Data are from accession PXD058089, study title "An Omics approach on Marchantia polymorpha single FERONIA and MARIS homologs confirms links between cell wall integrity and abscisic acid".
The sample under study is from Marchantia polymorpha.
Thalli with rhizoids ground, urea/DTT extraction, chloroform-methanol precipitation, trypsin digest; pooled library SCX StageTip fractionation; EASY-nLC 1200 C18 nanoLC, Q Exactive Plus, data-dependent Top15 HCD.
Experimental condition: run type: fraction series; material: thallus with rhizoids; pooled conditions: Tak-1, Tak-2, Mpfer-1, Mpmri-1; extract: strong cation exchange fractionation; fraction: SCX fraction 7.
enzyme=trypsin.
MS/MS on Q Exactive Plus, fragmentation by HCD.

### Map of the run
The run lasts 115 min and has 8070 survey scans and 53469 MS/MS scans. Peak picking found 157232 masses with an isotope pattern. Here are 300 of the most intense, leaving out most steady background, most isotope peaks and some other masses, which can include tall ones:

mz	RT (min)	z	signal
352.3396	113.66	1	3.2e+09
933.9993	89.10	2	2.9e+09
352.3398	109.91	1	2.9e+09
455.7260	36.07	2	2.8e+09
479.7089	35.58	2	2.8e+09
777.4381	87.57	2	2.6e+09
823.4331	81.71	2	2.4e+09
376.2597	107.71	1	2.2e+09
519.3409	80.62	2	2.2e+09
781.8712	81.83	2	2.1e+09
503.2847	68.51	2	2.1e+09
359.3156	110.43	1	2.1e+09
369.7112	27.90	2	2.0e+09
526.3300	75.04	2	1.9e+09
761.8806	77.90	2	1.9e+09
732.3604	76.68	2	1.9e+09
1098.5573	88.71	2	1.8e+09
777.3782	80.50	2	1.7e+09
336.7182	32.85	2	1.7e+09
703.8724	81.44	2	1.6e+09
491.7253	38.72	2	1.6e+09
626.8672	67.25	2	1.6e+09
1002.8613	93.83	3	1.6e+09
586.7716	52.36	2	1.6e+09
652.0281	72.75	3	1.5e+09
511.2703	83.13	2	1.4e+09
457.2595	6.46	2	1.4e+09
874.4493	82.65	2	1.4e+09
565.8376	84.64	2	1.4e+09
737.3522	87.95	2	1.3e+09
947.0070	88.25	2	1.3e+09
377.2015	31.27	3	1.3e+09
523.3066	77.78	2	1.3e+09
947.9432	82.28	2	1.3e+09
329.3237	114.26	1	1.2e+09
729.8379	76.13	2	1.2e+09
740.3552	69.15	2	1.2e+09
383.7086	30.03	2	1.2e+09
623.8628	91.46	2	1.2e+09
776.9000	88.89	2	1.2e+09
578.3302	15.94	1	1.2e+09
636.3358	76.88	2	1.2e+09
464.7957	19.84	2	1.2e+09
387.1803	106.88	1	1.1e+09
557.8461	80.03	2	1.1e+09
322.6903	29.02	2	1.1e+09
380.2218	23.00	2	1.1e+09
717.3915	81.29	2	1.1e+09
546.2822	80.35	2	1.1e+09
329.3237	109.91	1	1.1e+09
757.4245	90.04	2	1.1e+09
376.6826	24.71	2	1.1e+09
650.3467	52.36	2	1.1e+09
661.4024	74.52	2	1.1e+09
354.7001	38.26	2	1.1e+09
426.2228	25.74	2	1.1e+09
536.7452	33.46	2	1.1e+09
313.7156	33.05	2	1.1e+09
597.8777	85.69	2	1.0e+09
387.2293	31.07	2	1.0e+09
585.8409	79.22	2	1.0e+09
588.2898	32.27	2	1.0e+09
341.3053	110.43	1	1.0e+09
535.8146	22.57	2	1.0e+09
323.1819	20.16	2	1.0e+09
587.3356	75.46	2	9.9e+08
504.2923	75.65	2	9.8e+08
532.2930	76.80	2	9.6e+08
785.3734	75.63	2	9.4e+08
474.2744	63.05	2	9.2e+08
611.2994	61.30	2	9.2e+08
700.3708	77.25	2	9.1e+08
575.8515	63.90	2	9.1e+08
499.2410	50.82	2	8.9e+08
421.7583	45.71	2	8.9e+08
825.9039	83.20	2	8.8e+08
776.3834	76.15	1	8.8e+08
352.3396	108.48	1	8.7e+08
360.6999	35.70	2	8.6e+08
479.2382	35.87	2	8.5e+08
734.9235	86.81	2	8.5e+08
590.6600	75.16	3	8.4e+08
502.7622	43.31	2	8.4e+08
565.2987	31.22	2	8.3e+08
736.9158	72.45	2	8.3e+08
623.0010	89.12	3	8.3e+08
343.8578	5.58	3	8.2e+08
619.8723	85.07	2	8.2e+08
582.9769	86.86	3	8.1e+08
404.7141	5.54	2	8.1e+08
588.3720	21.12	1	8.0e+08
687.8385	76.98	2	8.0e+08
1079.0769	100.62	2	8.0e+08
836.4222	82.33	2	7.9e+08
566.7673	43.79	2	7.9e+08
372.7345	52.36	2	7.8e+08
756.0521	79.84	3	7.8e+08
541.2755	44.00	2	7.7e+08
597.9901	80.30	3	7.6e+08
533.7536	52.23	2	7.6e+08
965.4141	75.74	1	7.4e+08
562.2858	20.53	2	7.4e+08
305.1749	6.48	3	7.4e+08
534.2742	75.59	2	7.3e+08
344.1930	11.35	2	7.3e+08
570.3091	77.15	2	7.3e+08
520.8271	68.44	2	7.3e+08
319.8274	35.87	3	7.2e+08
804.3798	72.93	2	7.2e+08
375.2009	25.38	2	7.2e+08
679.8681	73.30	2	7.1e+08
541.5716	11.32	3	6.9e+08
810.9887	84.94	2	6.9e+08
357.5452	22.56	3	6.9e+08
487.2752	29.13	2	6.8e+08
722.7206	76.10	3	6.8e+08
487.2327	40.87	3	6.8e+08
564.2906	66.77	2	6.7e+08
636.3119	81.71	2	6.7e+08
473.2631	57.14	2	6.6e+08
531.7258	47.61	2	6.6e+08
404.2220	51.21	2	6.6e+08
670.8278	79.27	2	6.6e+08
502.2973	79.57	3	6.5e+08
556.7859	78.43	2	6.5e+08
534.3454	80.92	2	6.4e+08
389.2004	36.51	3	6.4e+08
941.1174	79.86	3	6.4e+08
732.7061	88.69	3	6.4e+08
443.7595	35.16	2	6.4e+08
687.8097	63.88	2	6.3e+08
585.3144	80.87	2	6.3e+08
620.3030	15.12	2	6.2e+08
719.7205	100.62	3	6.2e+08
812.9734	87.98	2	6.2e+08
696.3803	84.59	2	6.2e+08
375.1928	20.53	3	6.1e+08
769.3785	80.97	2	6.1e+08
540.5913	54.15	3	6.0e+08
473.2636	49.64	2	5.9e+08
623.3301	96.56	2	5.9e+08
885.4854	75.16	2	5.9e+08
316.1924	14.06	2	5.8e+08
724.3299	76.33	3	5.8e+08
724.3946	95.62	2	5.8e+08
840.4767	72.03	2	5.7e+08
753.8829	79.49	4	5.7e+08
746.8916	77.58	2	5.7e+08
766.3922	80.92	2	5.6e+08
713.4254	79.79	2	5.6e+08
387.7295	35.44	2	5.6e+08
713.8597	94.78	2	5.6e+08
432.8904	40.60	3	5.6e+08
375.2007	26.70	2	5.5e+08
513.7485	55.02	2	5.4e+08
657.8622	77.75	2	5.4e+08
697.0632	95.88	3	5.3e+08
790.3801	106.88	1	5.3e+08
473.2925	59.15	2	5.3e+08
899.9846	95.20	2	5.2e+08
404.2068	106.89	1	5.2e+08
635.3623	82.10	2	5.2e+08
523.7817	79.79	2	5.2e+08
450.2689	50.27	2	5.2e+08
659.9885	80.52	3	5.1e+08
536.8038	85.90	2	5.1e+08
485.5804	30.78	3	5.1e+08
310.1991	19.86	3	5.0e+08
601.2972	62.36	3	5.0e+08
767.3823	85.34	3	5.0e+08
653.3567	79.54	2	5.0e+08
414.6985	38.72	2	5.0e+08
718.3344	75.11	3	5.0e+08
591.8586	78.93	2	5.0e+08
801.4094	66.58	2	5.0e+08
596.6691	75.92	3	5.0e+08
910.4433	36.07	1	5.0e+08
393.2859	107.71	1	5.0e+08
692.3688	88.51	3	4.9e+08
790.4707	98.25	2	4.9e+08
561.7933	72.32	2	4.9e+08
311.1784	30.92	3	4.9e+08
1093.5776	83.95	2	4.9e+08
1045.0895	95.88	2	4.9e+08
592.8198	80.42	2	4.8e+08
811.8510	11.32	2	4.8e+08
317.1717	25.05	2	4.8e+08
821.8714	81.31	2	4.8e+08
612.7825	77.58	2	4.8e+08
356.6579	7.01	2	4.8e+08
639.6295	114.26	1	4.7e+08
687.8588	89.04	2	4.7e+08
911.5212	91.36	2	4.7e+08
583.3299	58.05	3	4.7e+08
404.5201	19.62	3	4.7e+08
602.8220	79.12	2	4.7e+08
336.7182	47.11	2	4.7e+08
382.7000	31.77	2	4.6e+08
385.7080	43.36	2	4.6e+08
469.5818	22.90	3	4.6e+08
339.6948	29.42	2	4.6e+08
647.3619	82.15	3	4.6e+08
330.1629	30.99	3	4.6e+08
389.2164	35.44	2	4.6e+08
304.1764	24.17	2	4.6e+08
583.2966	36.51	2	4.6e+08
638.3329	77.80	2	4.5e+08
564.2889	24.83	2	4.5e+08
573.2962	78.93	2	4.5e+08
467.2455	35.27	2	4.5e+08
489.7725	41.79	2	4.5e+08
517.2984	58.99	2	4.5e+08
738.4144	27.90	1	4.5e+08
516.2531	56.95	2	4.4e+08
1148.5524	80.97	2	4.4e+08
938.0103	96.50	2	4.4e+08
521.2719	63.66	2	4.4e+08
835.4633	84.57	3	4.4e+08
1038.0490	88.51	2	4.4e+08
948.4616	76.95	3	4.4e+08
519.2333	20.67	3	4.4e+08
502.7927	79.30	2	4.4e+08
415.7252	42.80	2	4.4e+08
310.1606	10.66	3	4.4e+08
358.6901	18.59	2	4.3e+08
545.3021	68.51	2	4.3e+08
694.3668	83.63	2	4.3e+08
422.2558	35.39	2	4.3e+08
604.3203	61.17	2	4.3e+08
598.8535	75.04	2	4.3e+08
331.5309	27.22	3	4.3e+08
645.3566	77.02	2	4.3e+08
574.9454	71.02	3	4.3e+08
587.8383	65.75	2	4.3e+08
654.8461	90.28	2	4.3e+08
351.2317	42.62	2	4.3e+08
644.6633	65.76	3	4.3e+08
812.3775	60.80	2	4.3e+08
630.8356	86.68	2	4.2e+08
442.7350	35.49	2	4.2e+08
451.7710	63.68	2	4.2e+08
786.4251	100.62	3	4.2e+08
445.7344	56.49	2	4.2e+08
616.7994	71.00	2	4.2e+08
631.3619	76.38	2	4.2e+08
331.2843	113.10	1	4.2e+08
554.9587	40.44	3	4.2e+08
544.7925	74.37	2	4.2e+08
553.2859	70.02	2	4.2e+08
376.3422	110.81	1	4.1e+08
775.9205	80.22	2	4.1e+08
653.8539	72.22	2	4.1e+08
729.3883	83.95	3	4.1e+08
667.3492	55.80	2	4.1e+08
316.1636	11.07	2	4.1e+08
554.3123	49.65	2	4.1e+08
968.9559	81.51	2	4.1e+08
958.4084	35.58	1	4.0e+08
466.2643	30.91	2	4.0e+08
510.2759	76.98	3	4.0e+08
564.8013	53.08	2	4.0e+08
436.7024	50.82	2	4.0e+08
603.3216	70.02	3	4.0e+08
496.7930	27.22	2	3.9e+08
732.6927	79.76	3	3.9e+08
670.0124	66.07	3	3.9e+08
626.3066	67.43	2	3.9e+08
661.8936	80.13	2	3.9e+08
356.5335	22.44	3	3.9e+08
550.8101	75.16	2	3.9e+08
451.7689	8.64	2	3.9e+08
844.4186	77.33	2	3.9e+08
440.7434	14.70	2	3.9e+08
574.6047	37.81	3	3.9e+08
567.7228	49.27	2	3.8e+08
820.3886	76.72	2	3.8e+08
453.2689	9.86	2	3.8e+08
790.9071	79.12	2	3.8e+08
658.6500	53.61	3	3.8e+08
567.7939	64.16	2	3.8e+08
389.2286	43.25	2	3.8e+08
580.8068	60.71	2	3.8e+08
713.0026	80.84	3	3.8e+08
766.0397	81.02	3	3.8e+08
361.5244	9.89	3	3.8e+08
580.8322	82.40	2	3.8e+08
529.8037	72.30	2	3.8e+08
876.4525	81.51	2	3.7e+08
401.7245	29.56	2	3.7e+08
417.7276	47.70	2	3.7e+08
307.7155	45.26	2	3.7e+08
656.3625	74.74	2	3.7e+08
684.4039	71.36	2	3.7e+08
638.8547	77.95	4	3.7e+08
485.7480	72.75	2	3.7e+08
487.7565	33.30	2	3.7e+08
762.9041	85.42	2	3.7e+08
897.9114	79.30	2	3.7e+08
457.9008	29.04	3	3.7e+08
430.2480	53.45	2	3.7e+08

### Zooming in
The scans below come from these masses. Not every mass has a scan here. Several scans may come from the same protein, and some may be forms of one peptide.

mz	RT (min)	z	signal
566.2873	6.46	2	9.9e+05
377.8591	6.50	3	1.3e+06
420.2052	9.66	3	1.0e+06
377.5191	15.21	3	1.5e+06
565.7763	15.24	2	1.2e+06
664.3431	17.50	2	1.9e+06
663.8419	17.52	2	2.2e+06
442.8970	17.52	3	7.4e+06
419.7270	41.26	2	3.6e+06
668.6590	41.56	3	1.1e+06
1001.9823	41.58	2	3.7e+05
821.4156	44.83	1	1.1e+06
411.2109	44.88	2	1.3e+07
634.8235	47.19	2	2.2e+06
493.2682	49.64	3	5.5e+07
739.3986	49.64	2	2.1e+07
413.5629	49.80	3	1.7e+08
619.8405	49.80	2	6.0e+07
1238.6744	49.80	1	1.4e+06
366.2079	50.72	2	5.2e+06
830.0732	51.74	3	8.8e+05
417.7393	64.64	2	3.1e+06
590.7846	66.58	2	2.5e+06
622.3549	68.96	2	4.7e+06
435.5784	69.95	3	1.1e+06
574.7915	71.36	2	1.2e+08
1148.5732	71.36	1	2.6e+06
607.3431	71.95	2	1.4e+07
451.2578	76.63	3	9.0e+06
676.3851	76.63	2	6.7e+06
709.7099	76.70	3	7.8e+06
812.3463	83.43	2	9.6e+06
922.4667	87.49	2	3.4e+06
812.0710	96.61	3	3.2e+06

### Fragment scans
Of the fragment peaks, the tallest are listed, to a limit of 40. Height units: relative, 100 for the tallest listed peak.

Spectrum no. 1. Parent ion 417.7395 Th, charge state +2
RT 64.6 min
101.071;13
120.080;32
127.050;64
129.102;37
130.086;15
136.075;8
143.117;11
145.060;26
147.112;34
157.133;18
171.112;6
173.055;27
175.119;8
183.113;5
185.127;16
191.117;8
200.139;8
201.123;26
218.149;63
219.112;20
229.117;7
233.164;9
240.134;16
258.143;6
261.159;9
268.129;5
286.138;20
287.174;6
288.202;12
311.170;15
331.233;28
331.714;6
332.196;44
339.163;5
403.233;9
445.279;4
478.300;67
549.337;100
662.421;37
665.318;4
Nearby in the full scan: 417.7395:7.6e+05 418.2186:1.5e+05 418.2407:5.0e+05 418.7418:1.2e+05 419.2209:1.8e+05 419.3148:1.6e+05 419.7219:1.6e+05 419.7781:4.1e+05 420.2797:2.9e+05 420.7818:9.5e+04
Suggested sequence: GDLAFLAK
Estimated confidence: 0.99
Source protein: non-specific serine/threonine protein kinase (AXG93_723s1140, A0A176VD17)
Fragment annotation: y1 (147.112) | y2 (218.149) | y3 (331.233) | y4 (478.300) | y5 (549.337) | y6 (662.421) | y6++ (331.714) | b2 (173.055) | b3 (286.138) | y1-H2O (129.102) | y1-NH3 (130.086) | y2-H2O (200.139) | y2-NH3 (201.123) | b3-H2O (268.129) | b4-H2O (339.163) | a2 (145.060) | a3 (258.143) | int(LA-CO) (157.133) | int(LA) (185.127) | int(AF-CO) (191.117) | int(AF) (219.112) | int(DL) (229.117) | int(FL-CO) (233.164) | int(FL) (261.159) | int(LAF) (332.196) | int(AFLA) (403.233) | int(LAFL) (445.279) | imm F (120.080)

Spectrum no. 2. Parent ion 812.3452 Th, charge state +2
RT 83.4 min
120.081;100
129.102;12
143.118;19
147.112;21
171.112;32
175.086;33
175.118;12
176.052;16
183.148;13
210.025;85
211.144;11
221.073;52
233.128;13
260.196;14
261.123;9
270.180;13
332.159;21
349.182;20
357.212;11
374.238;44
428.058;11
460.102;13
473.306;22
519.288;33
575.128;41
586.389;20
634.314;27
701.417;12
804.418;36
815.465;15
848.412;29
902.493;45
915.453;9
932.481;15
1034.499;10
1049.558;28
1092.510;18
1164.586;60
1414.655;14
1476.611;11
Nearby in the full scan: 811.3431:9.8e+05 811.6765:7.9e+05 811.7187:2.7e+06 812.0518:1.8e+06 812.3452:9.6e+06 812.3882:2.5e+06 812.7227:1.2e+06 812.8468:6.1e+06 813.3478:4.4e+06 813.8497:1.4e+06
Suggested sequence: no peptide assigned

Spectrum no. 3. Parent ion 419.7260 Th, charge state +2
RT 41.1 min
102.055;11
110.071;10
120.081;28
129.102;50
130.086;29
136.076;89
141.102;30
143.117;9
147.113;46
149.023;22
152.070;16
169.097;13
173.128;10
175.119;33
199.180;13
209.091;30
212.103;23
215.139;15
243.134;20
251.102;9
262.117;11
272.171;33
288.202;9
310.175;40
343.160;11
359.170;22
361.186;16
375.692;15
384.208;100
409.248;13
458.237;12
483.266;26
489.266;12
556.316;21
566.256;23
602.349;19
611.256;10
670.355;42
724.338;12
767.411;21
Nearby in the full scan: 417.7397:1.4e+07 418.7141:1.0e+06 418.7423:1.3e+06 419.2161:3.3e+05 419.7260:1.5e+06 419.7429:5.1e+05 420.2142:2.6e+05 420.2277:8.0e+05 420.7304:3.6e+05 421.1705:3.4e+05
Suggested sequence: APNFVYK
Estimated confidence: 0.99
Source protein: non-specific serine/threonine protein kinase (AXG93_723s1140, A0A176VD17)
Fragment annotation: y1 (147.113) | y2 (310.175) | y3 (409.248) | y4 (556.316) | y5 (670.355) | y6 (767.411) | y6++ (384.208) | b2 (169.097) | y1-H2O (129.102) | y1-NH3 (130.086) | y6-NH3++ (375.692) | a2 (141.102) | int(PN) (212.103) | int(NF) (262.117) | int(PNF) (359.170) | int(NFV) (361.186) | int(PNFV) (458.237) | imm F (120.081) | imm Y (136.076)

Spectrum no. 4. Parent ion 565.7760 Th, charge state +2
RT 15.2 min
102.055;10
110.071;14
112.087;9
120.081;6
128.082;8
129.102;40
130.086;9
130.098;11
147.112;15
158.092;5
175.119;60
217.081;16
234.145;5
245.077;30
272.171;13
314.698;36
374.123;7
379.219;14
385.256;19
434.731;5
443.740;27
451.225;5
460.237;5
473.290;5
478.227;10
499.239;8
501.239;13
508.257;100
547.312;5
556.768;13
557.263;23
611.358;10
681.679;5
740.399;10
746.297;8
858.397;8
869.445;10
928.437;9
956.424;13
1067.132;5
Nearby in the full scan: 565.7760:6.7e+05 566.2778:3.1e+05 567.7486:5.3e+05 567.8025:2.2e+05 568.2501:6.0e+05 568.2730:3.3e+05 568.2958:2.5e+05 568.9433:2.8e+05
Suggested sequence: DEEESRPLR
Estimated confidence: 0.90
Source protein: CWF21 domain-containing protein (AXG93_517s1310, A0A176VLH2)
Fragment annotation: y1 (175.119) | y3 (385.256) | y5++ (314.698) | y6++ (379.219) | y7++ (443.740) | y8++ (508.257) | b2 (245.077) | b3 (374.123) | b6 (746.297) | b8 (956.424) | y1-NH3 (158.092) | y5-NH3 (611.358) | y6-NH3 (740.399) | y7-NH3 (869.445) | y7-H2O++ (434.731) | a2 (217.081) | a8 (928.437) | precursor-H2O++ (556.768) | precursor-NH3++ (557.263) | imm E (102.055) | imm R-NH3 (112.087)

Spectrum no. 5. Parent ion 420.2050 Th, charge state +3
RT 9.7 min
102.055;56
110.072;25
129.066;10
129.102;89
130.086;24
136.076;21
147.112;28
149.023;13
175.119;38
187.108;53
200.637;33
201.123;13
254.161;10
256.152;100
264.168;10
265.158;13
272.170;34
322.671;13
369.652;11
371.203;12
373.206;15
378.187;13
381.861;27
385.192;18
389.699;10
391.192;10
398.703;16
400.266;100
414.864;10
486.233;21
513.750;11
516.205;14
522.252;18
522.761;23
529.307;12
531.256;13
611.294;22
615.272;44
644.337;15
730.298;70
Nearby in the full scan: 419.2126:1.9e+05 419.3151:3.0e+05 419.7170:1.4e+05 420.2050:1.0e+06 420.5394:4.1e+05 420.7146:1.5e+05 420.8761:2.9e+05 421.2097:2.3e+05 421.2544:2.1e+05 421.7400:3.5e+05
Suggested sequence: DVRDEDEPRK
Estimated confidence: 0.99
Source protein: CWF21 domain-containing protein (AXG93_517s1310, A0A176VLH2)
Fragment annotation: y1 (147.112) | y3 (400.266) | y3++ (200.637) | y4 (529.307) | y4++ (265.158) | y5 (644.337) | y5++ (322.671) | y8++ (522.761) | y9+++ (381.861) | b3 (371.203) | b4 (486.233) | b5 (615.272) | b6 (730.298) | y1-H2O (129.102) | y1-NH3 (130.086) | y4-H2O++ (256.152) | y6-H2O++ (378.187) | y8-H2O++ (513.750) | a2 (187.108) | int(PR) (254.161) | int(RDED) (516.205) | imm E (102.055)

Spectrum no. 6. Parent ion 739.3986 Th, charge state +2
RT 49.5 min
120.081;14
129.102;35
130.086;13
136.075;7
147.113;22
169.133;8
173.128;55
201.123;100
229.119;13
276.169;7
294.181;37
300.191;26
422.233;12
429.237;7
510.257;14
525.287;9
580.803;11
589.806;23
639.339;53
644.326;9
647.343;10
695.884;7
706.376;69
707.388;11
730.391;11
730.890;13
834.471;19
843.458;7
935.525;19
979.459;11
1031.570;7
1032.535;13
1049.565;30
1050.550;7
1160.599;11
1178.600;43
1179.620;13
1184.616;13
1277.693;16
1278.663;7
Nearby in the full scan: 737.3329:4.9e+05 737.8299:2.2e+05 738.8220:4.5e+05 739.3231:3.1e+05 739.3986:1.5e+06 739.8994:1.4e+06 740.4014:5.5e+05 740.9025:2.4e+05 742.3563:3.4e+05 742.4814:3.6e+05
Suggested sequence: SLVENTKPVSEFK
Estimated confidence: 0.99
Source protein: DJ-1/PfpI domain-containing protein (AXG93_2841s1030, A0A176WR29)
Fragment annotation: y1 (147.113) | y2 (294.181) | y4 (510.257) | y6 (706.376) | y7 (834.471) | y8 (935.525) | y9 (1049.565) | y9++ (525.287) | y10 (1178.600) | y10++ (589.806) | y11++ (639.339) | y12++ (695.884) | b2 (201.123) | b3 (300.191) | b4 (429.237) | b6 (644.326) | b11 (1184.616) | y1-H2O (129.102) | y1-NH3 (130.086) | y2-H2O (276.169) | y9-NH3 (1032.535) | y10-H2O (1160.599) | y10-H2O++ (580.803) | a2 (173.128) | precursor-H2O++ (730.391) | precursor-NH3++ (730.890) | int(VE) (229.119) | imm F (120.081)

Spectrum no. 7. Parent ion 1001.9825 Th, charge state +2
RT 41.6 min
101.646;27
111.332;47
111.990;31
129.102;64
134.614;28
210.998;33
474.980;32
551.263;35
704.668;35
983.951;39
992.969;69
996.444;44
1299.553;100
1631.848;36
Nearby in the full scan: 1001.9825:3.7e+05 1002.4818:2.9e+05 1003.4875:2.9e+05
Suggested sequence: KVLESFSSENDTTTTSTR
Estimated confidence: 0.60
Alternative assignments: something else, 0.40
Source protein: CWF21 domain-containing protein (AXG93_517s1310, A0A176VLH2), if the peptide is right
Fragment annotation: y9 (996.444) | y12 (1299.553) | precursor-H2O++ (992.969)

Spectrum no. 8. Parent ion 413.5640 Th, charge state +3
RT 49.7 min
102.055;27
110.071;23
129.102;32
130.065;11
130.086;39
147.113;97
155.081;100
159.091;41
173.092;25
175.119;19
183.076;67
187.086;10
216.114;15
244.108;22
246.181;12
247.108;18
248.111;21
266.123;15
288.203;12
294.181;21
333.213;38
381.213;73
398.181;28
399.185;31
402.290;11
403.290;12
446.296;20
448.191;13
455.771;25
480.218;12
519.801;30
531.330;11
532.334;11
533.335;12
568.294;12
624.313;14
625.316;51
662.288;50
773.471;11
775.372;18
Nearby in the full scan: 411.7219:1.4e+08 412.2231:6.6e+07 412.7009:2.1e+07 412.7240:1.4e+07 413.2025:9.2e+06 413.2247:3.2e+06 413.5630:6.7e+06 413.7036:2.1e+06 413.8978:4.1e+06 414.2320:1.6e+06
Suggested sequence: EAGAHVDIISVK
Estimated confidence: 0.99
Source protein: DJ-1/PfpI domain-containing protein (AXG93_2841s1030, A0A176WR29)
Fragment annotation: y1 (147.113) | y2 (246.181) | y3 (333.213) | y4 (446.296) | y7 (773.471) | y8++ (455.771) | y10++ (519.801) | y1-H2O (129.102) | y1-NH3 (130.086) | b2-H2O (183.076) | b5-H2O (448.191) | b7-H2O (662.288) | b8-H2O (775.372) | a1 (102.055) | a2 (173.092) | int(GAH) (266.123) | imm H (110.071)

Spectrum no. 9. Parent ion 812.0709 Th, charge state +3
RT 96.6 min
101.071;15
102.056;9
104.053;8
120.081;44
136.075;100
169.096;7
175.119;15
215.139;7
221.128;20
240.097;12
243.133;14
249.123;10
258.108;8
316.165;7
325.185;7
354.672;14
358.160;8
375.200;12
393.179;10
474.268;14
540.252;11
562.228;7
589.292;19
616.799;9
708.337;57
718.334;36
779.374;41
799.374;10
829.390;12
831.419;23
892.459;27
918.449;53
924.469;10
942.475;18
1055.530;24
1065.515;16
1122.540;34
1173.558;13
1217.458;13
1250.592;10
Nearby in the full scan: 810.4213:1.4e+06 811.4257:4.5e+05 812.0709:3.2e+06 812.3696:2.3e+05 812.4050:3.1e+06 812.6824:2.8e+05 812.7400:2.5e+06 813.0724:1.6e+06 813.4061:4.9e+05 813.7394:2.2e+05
Suggested sequence: LTQLEDELLEQGFSLEDVAER
Estimated confidence: 0.99
Source protein: CWF21 domain-containing protein (AXG93_517s1310, A0A176VLH2)
Fragment annotation: y1 (175.119) | y3 (375.200) | y4 (474.268) | y5 (589.292) | y6 (718.334) | y7 (831.419) | y8 (918.449) | y9 (1065.515) | y10 (1122.540) | y11 (1250.592) | b2 (215.139) | b7 (829.390) | b8 (942.475) | y11-H2O++ (616.799) | b3-H2O (325.185) | b8-H2O (924.469) | int(EQ-H2O) (240.097) | int(LE) (243.133) | int(EQ) (258.108) | int(LED) (358.160) | imm Q (101.071) | imm E (102.056) | imm F (120.081)
Another precursor seems to contribute: TFTFDNMMNDYYIAPAFMDK (3+, m/z 812.35): b2 (249.123) | y3 (393.179) | y6 (708.337) | y7 (779.374) | y8 (892.459) | b10 (1217.458)

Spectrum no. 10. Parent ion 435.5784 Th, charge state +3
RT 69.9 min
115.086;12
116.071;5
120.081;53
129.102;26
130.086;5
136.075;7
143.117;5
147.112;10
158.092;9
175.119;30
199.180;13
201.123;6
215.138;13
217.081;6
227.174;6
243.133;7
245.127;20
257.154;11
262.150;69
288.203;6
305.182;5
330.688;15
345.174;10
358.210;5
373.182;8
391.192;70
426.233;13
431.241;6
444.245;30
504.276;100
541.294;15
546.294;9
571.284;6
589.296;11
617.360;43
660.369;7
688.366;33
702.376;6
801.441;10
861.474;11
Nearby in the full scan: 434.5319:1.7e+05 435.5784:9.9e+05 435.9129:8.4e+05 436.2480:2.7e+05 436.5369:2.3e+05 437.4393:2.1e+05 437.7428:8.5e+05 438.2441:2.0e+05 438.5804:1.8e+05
Suggested sequence: TDKVPFLLESR
Estimated confidence: 0.99
Source protein: DJ-1/PfpI domain-containing protein (AXG93_2841s1030, A0A176WR29)
Fragment annotation: y1 (175.119) | y2 (262.150) | y3 (391.192) | y4 (504.276) | y5 (617.360) | y7 (861.474) | y7++ (431.241) | b2 (217.081) | b3 (345.174) | b4 (444.245) | b5 (541.294) | b6 (688.366) | b7 (801.441) | y1-NH3 (158.092) | y2-NH3 (245.127) | y3-H2O (373.182) | b4-H2O (426.233) | a6 (660.369) | int(LL-CO) (199.180) | int(LE-CO) (215.138) | int(LL) (227.174) | int(LE) (243.133) | int(PFL) (358.210) | imm F (120.081)

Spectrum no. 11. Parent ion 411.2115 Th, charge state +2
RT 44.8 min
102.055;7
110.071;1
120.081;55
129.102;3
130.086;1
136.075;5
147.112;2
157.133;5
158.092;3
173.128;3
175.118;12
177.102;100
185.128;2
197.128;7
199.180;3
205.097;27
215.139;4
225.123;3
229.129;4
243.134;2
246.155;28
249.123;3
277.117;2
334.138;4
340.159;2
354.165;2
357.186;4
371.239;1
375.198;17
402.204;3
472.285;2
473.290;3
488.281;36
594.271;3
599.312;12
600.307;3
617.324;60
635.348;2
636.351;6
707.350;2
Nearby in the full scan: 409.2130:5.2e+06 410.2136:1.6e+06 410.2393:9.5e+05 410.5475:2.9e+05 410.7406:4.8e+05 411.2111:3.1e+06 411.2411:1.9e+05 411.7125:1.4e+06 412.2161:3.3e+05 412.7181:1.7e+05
Suggested sequence: GFELEAR
Estimated confidence: 0.99
Source protein: non-specific serine/threonine protein kinase (AXG93_723s1140, A0A176VD17)
Fragment annotation: y1 (175.118) | y2 (246.155) | y3 (375.198) | y4 (488.281) | y5 (617.324) | b2 (205.097) | b3 (334.138) | y1-NH3 (158.092) | y2-NH3 (229.129) | y3-H2O (357.186) | y5-H2O (599.312) | a2 (177.102) | precursor-H2O++ (402.204) | int(EL-CO) (215.139) | int(EL-H2O) (225.123) | int(EL) (243.134) | int(FE-CO) (249.123) | int(FE) (277.117) | imm E (102.055) | imm F (120.081)

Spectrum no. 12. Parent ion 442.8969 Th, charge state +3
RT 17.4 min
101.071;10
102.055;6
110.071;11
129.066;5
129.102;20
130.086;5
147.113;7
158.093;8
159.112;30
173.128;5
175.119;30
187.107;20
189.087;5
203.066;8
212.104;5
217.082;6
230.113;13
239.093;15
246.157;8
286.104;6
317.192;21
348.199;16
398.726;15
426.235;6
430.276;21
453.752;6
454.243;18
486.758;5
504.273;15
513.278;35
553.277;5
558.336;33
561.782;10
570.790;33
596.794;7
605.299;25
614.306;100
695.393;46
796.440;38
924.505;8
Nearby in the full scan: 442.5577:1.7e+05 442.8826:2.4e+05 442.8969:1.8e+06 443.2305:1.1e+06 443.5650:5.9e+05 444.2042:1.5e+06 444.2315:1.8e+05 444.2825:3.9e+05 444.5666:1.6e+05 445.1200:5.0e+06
Suggested sequence: VSDTQTHQIAAR
Estimated confidence: 0.99
Source protein: CWF21 domain-containing protein (AXG93_517s1310, A0A176VLH2)
Fragment annotation: y1 (175.119) | y2 (246.157) | y3 (317.192) | y4 (430.276) | y5 (558.336) | y6 (695.393) | y6++ (348.199) | y7 (796.440) | y7++ (398.726) | y8 (924.505) | y9++ (513.278) | y10++ (570.790) | y11++ (614.306) | b2 (187.107) | y1-NH3 (158.093) | y8-H2O++ (453.752) | y8-NH3++ (454.243) | y9-H2O++ (504.273) | y10-H2O++ (561.782) | y11-H2O++ (605.299) | a2 (159.112) | int(DT-CO) (189.087) | int(SD) (203.066) | int(TQ-H2O) (212.104) | int(DT) (217.082) | int(TQ) (230.113) | imm Q (101.071) | imm H (110.071)

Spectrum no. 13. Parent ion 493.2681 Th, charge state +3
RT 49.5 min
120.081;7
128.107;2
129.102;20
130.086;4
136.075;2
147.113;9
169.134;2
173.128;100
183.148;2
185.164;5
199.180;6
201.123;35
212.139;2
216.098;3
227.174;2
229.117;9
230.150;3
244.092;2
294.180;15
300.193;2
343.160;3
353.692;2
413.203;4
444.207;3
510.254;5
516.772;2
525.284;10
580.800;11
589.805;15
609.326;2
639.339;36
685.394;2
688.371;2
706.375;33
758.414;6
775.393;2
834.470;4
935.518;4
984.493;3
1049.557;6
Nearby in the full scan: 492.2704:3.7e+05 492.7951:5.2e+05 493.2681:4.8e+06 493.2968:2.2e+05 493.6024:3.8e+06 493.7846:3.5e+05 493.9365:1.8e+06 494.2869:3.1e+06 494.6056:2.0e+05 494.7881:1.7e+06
Same neutral mass as scan 6, in a different charge state and at about the same time. Shared peaks include scan 6's y4, y6, y7, y8, y9, y9++, y10++ and y11++.
Suggested sequence: SLVENTKPVSEFK
Estimated confidence: 0.99
Source protein: DJ-1/PfpI domain-containing protein (AXG93_2841s1030, A0A176WR29)
Fragment annotation: y1 (147.113) | y2 (294.180) | y4 (510.254) | y5 (609.326) | y6 (706.375) | y6++ (353.692) | y7 (834.470) | y8 (935.518) | y9 (1049.557) | y9++ (525.284) | y10++ (589.805) | y11++ (639.339) | b2 (201.123) | b3 (300.193) | y1-H2O (129.102) | y1-NH3 (130.086) | y6-H2O (688.371) | y9-NH3++ (516.772) | y10-H2O++ (580.800) | a2 (173.128) | int(TK-H2O) (212.139) | int(NT) (216.098) | int(VE) (229.117) | int(TK) (230.150) | int(EN) (244.092) | int(VEN) (343.160) | int(PVSE) (413.203) | int(VENT) (444.207) | imm F (120.081)

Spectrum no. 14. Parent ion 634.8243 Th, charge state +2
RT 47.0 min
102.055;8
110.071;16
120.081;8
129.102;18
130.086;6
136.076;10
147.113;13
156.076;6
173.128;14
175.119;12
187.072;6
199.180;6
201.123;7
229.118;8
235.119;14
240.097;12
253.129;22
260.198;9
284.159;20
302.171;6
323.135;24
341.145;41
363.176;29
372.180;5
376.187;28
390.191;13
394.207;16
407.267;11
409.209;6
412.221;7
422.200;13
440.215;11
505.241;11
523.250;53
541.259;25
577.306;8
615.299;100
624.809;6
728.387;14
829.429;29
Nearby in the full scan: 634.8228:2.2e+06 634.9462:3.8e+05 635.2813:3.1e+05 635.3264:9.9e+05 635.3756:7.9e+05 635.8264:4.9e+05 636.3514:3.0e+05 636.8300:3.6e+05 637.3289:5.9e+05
Suggested sequence: no peptide assigned

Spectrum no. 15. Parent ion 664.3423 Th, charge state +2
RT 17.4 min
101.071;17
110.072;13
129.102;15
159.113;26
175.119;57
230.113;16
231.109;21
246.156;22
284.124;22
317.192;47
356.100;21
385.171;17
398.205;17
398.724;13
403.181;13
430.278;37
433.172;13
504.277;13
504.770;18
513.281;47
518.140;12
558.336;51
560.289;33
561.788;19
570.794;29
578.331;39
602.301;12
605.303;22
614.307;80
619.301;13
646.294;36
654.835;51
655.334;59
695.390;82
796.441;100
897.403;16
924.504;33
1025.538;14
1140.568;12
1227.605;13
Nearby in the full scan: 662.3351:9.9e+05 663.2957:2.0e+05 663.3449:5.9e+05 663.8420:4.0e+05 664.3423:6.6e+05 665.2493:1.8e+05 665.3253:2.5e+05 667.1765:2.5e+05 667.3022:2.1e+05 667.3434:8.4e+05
Suggested sequence: VSDTQTHQIAAR selected as M+1
Estimated confidence: 0.99
Source protein: CWF21 domain-containing protein (AXG93_517s1310, A0A176VLH2)
Fragment annotation: y1 (175.119) | y2 (246.156) | y3 (317.192) | y4 (430.278) | y5 (558.336) | y6 (695.390) | y7 (796.441) | y7++ (398.724) | y8 (924.504) | y9 (1025.538) | y9++ (513.281) | y10 (1140.568) | y10++ (570.794) | y11 (1227.605) | y11++ (614.307) | b4 (403.181) | b7++ (385.171) | b8 (897.403) | y9-H2O++ (504.277) | y9-NH3++ (504.770) | y10-H2O++ (561.788) | y11-H2O++ (605.303) | b3-H2O (284.124) | a2 (159.113) | precursor-H2O++ (654.835) | precursor-NH3++ (655.334) | int(TQ) (230.113) | imm Q (101.071) | imm H (110.072)

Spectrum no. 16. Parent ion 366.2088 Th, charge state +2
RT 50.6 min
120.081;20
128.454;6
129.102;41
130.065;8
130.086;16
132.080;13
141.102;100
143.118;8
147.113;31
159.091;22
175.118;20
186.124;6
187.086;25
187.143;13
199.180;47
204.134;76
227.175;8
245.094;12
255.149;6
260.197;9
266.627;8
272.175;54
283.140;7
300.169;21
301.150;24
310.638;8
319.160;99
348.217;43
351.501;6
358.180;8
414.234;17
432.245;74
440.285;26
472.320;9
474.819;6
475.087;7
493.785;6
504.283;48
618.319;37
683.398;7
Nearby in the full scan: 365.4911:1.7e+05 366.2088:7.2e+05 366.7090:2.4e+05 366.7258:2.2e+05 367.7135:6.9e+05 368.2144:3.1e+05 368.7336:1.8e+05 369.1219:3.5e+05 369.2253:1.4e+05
Suggested sequence: none found

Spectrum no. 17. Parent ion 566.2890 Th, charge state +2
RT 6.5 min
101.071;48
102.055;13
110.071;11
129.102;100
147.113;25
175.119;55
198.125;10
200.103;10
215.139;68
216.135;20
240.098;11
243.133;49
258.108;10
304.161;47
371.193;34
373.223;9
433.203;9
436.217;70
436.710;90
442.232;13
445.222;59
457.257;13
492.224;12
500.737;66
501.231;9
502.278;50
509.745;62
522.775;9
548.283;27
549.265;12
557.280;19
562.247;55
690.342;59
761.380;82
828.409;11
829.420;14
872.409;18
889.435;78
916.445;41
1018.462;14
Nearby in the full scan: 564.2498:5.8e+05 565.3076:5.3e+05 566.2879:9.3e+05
Suggested sequence: LEQAKEEER
Estimated confidence: 0.90
Source protein: CWF21 domain-containing protein (AXG93_517s1310, A0A176VLH2)
Fragment annotation: y1 (175.119) | y2 (304.161) | y3 (433.203) | y4 (562.247) | y5 (690.342) | y6 (761.380) | y7 (889.435) | y7++ (445.222) | y8++ (509.745) | b2 (243.133) | b3 (371.193) | b4 (442.232) | b7 (828.409) | y7-NH3 (872.409) | y7-H2O++ (436.217) | y7-NH3++ (436.710) | y8-H2O++ (500.737) | y8-NH3++ (501.231) | a2 (215.139) | precursor-H2O++ (557.280) | int(QA) (200.103) | int(EQ-H2O) (240.098) | int(EQ) (258.108) | imm Q (101.071) | imm E (102.055)

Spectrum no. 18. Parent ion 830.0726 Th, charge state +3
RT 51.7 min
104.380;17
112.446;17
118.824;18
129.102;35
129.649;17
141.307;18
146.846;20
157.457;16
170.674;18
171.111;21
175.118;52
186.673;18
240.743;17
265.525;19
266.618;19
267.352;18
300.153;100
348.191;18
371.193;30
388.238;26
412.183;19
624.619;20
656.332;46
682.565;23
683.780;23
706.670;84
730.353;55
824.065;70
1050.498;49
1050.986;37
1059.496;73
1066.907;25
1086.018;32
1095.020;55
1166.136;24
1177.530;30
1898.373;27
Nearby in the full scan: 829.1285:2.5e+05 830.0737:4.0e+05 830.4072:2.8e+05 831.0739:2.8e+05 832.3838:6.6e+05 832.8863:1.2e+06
Suggested sequence: DAIAPNHDTLEPEKPDLEN[Deamidated]GRR
Estimated confidence: 0.60
Alternative assignments: something else, 0.40
Source protein: non-specific serine/threonine protein kinase (AXG93_723s1140, A0A176VD17), if the peptide is right
Fragment annotation: y1 (175.118) | y3 (388.238) | y11++ (656.332) | y18++ (1059.496) | y19++ (1095.020) | y19+++ (730.353) | b3 (300.153) | b4 (371.193) | b11 (1177.530) | b19++ (1050.986) | y18-H2O++ (1050.498) | y19-H2O++ (1086.018) | precursor-H2O+++ (824.065)

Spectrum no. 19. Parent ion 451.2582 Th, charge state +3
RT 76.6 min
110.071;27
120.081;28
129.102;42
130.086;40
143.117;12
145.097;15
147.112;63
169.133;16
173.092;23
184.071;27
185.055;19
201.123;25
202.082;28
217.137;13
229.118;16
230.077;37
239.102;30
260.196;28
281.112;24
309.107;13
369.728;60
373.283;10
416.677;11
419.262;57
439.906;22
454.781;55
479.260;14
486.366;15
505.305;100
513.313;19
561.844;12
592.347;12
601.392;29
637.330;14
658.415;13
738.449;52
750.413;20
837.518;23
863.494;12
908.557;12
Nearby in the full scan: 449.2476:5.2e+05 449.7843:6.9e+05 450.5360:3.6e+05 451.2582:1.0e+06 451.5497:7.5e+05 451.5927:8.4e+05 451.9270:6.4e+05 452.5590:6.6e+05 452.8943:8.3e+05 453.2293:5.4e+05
Suggested sequence: NDLTAVHDILLK
Estimated confidence: 0.99
Source protein: non-specific serine/threonine protein kinase (AXG93_723s1140, A0A176VD17)
Fragment annotation: y1 (147.112) | y2 (260.196) | y3 (373.283) | y4 (486.366) | y5 (601.392) | y6 (738.449) | y6++ (369.728) | y7 (837.518) | y7++ (419.262) | y8 (908.557) | y8++ (454.781) | y9++ (505.305) | y10++ (561.844) | b2 (230.077) | y1-H2O (129.102) | y1-NH3 (130.086) | a2 (202.082) | int(TA-CO) (145.097) | int(TA) (173.092) | int(DL-CO) (201.123) | int(DL) (229.118) | int(HDIL) (479.260) | imm H (110.071)

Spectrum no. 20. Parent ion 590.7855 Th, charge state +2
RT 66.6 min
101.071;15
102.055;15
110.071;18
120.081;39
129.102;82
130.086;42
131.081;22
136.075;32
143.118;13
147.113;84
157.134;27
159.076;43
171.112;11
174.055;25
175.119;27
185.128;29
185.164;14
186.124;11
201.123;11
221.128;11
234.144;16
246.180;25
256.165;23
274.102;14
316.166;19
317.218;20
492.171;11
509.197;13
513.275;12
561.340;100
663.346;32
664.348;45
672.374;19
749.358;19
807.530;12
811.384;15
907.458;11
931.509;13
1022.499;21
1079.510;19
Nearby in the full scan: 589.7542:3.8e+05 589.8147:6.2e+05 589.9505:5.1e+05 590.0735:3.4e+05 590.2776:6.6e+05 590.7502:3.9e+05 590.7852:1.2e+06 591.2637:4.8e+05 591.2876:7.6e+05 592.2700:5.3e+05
Suggested sequence: TGDW[Dioxidation]QPFAVK
Estimated confidence: 0.90
Source protein: DJ-1/PfpI domain-containing protein (AXG93_2841s1030, A0A176WR29)
Fragment annotation: y1 (147.113) | y2 (246.180) | y3 (317.218) | y5 (561.340) | y7 (907.458) | y8 (1022.499) | y9 (1079.510) | b2 (159.076) | b3 (274.102) | b4 (492.171) | y1-H2O (129.102) | y1-NH3 (130.086) | y6-NH3 (672.374) | a2 (131.081) | int(AV-CO) (143.118) | int(AV) (171.112) | int(PFA) (316.166) | imm Q (101.071) | imm F (120.081)

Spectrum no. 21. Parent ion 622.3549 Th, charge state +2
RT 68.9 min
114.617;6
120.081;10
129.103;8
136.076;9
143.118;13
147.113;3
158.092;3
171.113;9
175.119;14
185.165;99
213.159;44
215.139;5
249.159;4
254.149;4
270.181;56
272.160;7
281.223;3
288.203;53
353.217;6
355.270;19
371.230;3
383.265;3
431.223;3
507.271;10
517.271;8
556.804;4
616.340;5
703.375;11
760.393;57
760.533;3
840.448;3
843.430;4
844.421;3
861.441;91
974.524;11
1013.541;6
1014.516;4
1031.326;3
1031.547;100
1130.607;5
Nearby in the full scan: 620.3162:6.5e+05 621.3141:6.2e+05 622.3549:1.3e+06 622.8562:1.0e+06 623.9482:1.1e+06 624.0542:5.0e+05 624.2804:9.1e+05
Suggested sequence: LVGLTGSVNDIR
Estimated confidence: 0.99
Source protein: Thioredoxin domain-containing protein (AXG93_872s1270, A0A176VJL9)
Fragment annotation: y1 (175.119) | y2 (288.203) | y4 (517.271) | y5 (616.340) | y6 (703.375) | y7 (760.393) | y8 (861.441) | y8++ (431.223) | y9 (974.524) | y10 (1031.547) | y11 (1130.607) | b2 (213.159) | b3 (270.181) | b4 (383.265) | y1-NH3 (158.092) | y8-H2O (843.430) | y8-NH3 (844.421) | y10-H2O (1013.541) | y10-NH3 (1014.516) | y10-H2O++ (507.271) | y11-H2O++ (556.804) | a2 (185.165) | a4 (355.270) | int(GL-CO) (143.118) | int(GL) (171.113) | int(LT) (215.139) | int(GLT-H2O) (254.149) | int(GLT) (272.160) | int(VGLT) (371.230)

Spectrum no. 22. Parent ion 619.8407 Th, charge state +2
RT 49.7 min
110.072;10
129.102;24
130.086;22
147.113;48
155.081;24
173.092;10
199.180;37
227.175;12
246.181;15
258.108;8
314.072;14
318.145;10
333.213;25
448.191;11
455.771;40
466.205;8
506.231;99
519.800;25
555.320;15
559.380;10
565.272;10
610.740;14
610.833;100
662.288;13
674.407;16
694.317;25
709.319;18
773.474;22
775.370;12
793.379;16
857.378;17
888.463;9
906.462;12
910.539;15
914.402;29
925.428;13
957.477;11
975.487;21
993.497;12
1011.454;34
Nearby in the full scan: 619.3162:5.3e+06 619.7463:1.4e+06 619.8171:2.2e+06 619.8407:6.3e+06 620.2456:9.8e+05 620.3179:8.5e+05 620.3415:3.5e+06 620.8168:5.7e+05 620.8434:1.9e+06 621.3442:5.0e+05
Same neutral mass as scan 8, in a different charge state and at about the same time. The peaks in common include that scan's y1, y2, y3, y7, y8++ and y10++.
Suggested sequence: EAGAHVDIISVK
Estimated confidence: 0.99
Source protein: DJ-1/PfpI domain-containing protein (AXG93_2841s1030, A0A176WR29)
Fragment annotation: y1 (147.113) | y2 (246.181) | y3 (333.213) | y5 (559.380) | y6 (674.407) | y7 (773.474) | y8 (910.539) | y8++ (455.771) | y10++ (519.800) | y11++ (555.320) | b3 (258.108) | b5 (466.205) | b6 (565.272) | b8 (793.379) | b9 (906.462) | b10 (993.497) | y1-H2O (129.102) | y1-NH3 (130.086) | b5-H2O (448.191) | b7-H2O (662.288) | b8-H2O (775.370) | b9-H2O (888.463) | b10-H2O (975.487) | a2 (173.092) | precursor-H2O++ (610.833) | imm H (110.072)
Another precursor seems to contribute: IIPGYGGGMSSAK (2+, m/z 619.32): b2 (227.175) | y8 (694.317) | y9 (857.378) | y10 (914.402) | y11 (1011.454)

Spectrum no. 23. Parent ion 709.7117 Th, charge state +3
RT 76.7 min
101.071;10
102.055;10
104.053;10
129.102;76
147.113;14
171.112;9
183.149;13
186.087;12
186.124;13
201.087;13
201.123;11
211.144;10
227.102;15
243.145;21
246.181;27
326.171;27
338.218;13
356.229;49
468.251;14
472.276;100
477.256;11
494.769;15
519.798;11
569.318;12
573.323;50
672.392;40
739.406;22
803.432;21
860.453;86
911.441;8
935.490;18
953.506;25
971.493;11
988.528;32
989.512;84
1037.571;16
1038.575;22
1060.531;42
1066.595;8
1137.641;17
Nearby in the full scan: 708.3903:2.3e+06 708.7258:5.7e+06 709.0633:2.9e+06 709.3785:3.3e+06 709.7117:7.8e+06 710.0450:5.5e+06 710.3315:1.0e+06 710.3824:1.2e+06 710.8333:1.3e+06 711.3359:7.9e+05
Suggested sequence: GGKIPLDQGSLAEGMVTPEVK selected as M+1
Estimated confidence: 0.99
Source protein: DJ-1/PfpI domain-containing protein (AXG93_2841s1030, A0A176WR29)
Fragment annotation: y1 (147.113) | y2 (246.181) | y4 (472.276) | y5 (573.323) | y6 (672.392) | y7 (803.432) | y8 (860.453) | y10 (1060.531) | b3 (243.145) | b4 (356.229) | b10 (953.506) | b10++ (477.256) | b11 (1066.595) | b12++ (569.318) | y1-H2O (129.102) | y9-H2O (971.493) | b4-H2O (338.218) | b10-H2O (935.490) | b10-H2O++ (468.251) | int(IP-CO) (183.149) | int(QG) (186.087) | int(GK) (186.124) | int(AE) (201.087) | int(SL) (201.123) | int(IP) (211.144) | int(PE) (227.102) | int(PLD) (326.171) | imm Q (101.071) | imm E (102.055) | imm M (104.053)

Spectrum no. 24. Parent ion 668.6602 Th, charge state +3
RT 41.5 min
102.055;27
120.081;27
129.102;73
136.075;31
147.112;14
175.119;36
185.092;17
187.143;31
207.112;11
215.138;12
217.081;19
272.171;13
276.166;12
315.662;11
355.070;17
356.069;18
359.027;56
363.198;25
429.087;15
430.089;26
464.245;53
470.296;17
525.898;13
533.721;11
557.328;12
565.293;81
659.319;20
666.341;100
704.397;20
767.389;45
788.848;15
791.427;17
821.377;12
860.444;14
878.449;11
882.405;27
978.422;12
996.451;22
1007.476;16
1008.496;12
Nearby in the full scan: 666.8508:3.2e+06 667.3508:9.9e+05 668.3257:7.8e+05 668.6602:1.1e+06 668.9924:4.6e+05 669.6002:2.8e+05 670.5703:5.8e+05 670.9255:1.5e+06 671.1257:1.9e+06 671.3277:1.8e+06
Suggested sequence: KVLESFSSENDTTTTSTR selected as M+1
Estimated confidence: 0.99
Source protein: CWF21 domain-containing protein (AXG93_517s1310, A0A176VLH2)
Fragment annotation: y1 (175.119) | y2 (276.166) | y3 (363.198) | y4 (464.245) | y5 (565.293) | y6 (666.341) | y7 (767.389) | y9 (996.451) | b4 (470.296) | b5 (557.328) | b6 (704.397) | b7 (791.427) | b8-H2O (860.444) | int(ES) (217.081) | imm E (102.055) | imm F (120.081)

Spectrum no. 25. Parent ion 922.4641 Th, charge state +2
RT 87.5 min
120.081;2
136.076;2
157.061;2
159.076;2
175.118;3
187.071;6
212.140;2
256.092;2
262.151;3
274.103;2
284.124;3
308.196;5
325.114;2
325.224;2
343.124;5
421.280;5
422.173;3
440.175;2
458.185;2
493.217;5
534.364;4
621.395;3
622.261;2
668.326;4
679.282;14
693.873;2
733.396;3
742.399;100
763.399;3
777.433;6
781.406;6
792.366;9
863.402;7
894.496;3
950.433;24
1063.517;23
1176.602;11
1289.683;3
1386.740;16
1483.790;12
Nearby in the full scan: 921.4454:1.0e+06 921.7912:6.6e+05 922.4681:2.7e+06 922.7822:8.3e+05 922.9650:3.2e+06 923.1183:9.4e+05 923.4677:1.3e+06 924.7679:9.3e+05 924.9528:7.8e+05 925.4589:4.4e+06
Suggested sequence: GESSPPLLLSALGEAC[Carbamidomethyl]SR
Estimated confidence: 0.99
Source protein: non-specific serine/threonine protein kinase (AXG93_723s1140, A0A176VD17)
Fragment annotation: y1 (175.118) | y2 (262.151) | y4 (493.217) | y5 (622.261) | y6 (679.282) | y7 (792.366) | y8 (863.402) | y9 (950.433) | y10 (1063.517) | y11 (1176.602) | y12 (1289.683) | y13 (1386.740) | y13++ (693.873) | y14 (1483.790) | y14++ (742.399) | b2 (187.071) | b3 (274.103) | b5 (458.185) | b7 (668.326) | b8 (781.406) | b9 (894.496) | y14-H2O++ (733.396) | b3-H2O (256.092) | b4-H2O (343.124) | b5-H2O (440.175) | b8-H2O (763.399) | a2 (159.076) | int(PPL) (308.196) | int(PPLL) (421.280) | int(PPLLL) (534.364) | int(PPLLLS) (621.395)

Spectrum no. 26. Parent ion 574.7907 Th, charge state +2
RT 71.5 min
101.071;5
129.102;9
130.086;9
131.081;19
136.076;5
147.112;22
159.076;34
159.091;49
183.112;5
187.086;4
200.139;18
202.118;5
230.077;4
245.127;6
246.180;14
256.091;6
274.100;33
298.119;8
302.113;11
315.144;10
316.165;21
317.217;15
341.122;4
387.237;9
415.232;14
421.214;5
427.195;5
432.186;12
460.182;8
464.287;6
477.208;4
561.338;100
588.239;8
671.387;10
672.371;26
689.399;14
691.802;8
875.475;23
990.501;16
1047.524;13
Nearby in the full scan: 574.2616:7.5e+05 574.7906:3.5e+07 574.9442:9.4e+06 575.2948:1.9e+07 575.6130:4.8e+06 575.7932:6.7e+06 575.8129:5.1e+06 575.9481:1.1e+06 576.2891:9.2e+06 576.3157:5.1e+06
Compared with scan 20, this peptide measures about 31.99 Da lighter. Shared peaks include scan 20's b2, b3, y1, y2, y3 and y5. Shifted by that mass: scan 20's b4 to 460.182, y7 to 875.475, y8 to 990.501, y9 to 1047.524.
Suggested sequence: TGDWQPFAVK
Estimated confidence: 0.99
Source protein: DJ-1/PfpI domain-containing protein (AXG93_2841s1030, A0A176WR29)
Fragment annotation: y1 (147.112) | y2 (246.180) | y3 (317.217) | y4 (464.287) | y5 (561.338) | y6 (689.399) | y7 (875.475) | y8 (990.501) | y9 (1047.524) | b2 (159.076) | b3 (274.100) | b4 (460.182) | b5 (588.239) | y1-H2O (129.102) | y1-NH3 (130.086) | y6-NH3 (672.371) | b3-H2O (256.091) | a2 (131.081) | a4 (432.186) | int(PF) (245.127) | int(DW) (302.113) | int(WQ) (315.144) | int(PFA) (316.165) | int(PFAV) (415.232) | imm Q (101.071) | imm W (159.091)

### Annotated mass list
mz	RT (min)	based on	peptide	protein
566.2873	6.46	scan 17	LEQAKEEER	CWF21 domain-containing protein (A0A176VLH2)
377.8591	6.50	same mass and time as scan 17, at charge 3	LEQAKEEER	CWF21 domain-containing protein (A0A176VLH2)
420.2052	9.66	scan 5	DVRDEDEPRK	CWF21 domain-containing protein (A0A176VLH2)
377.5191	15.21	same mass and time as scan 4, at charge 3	DEEESRPLR	CWF21 domain-containing protein (A0A176VLH2)
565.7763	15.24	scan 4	DEEESRPLR	CWF21 domain-containing protein (A0A176VLH2)
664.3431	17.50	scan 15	VSDTQTHQIAAR selected as M+1	CWF21 domain-containing protein (A0A176VLH2)
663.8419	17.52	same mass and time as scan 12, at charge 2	VSDTQTHQIAAR	CWF21 domain-containing protein (A0A176VLH2)
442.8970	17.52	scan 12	VSDTQTHQIAAR	CWF21 domain-containing protein (A0A176VLH2)
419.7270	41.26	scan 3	APNFVYK	non-specific serine/threonine protein kinase (A0A176VD17)
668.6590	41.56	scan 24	KVLESFSSENDTTTTSTR selected as M+1	CWF21 domain-containing protein (A0A176VLH2)
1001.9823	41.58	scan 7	KVLESFSSENDTTTTSTR (uncertain)	CWF21 domain-containing protein (A0A176VLH2), if the peptide is right
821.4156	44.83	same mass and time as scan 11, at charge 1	GFELEAR	non-specific serine/threonine protein kinase (A0A176VD17)
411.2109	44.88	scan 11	GFELEAR	non-specific serine/threonine protein kinase (A0A176VD17)
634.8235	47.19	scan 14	not assigned	-
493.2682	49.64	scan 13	SLVENTKPVSEFK	DJ-1/PfpI domain-containing protein (A0A176WR29)
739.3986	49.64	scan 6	SLVENTKPVSEFK	DJ-1/PfpI domain-containing protein (A0A176WR29)
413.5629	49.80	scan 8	EAGAHVDIISVK	DJ-1/PfpI domain-containing protein (A0A176WR29)
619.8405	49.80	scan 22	EAGAHVDIISVK	DJ-1/PfpI domain-containing protein (A0A176WR29)
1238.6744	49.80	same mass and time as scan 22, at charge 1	EAGAHVDIISVK	DJ-1/PfpI domain-containing protein (A0A176WR29)
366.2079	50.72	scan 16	not assigned	-
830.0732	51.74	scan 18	DAIAPNHDTLEPEKPDLEN[Deamidated]GRR (uncertain)	non-specific serine/threonine protein kinase (A0A176VD17), if the peptide is right
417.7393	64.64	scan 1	GDLAFLAK	non-specific serine/threonine protein kinase (A0A176VD17)
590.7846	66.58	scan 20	TGDW[Dioxidation]QPFAVK	DJ-1/PfpI domain-containing protein (A0A176WR29)
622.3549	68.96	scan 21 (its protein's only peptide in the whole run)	LVGLTGSVNDIR	Thioredoxin domain-containing protein (A0A176VJL9) (rests on one peptide)
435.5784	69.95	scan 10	TDKVPFLLESR	DJ-1/PfpI domain-containing protein (A0A176WR29)
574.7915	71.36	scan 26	TGDWQPFAVK	DJ-1/PfpI domain-containing protein (A0A176WR29)
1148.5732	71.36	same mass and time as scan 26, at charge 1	TGDWQPFAVK	DJ-1/PfpI domain-containing protein (A0A176WR29)
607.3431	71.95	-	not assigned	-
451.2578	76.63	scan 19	NDLTAVHDILLK	non-specific serine/threonine protein kinase (A0A176VD17)
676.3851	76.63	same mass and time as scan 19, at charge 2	NDLTAVHDILLK	non-specific serine/threonine protein kinase (A0A176VD17)
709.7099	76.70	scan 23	GGKIPLDQGSLAEGMVTPEVK selected as M+1	DJ-1/PfpI domain-containing protein (A0A176WR29)
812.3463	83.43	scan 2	not assigned	-
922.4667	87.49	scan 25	GESSPPLLLSALGEAC[Carbamidomethyl]SR	non-specific serine/threonine protein kinase (A0A176VD17)
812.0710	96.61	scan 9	LTQLEDELLEQGFSLEDVAER	CWF21 domain-containing protein (A0A176VLH2)

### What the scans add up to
- Scans 1, 3, 11, 19 and 25: 5 peptides of non-specific serine/threonine protein kinase (AXG93_723s1140, A0A176VD17). These scans cover residues 68-74, 98-104, 329-358 and 390-397 of its 490 residues. Scan 18 may belong here too.
- Scans 4, 5, 9, 12, 15, 17 and 24: 6 peptides of CWF21 domain-containing protein (AXG93_517s1310, A0A176VLH2). These scans cover residues 68-88, 94-123, 238-246, 319-328 and 356-364 of its 398 residues. Scan 7 may belong here too.
- Scans 6, 8, 10, 13, 20, 22, 23 and 26: 5 peptides of DJ-1/PfpI domain-containing protein (AXG93_2841s1030, A0A176WR29). These scans cover residues 38-70, 80-92, 174-184 and 195-204 of its 229 residues.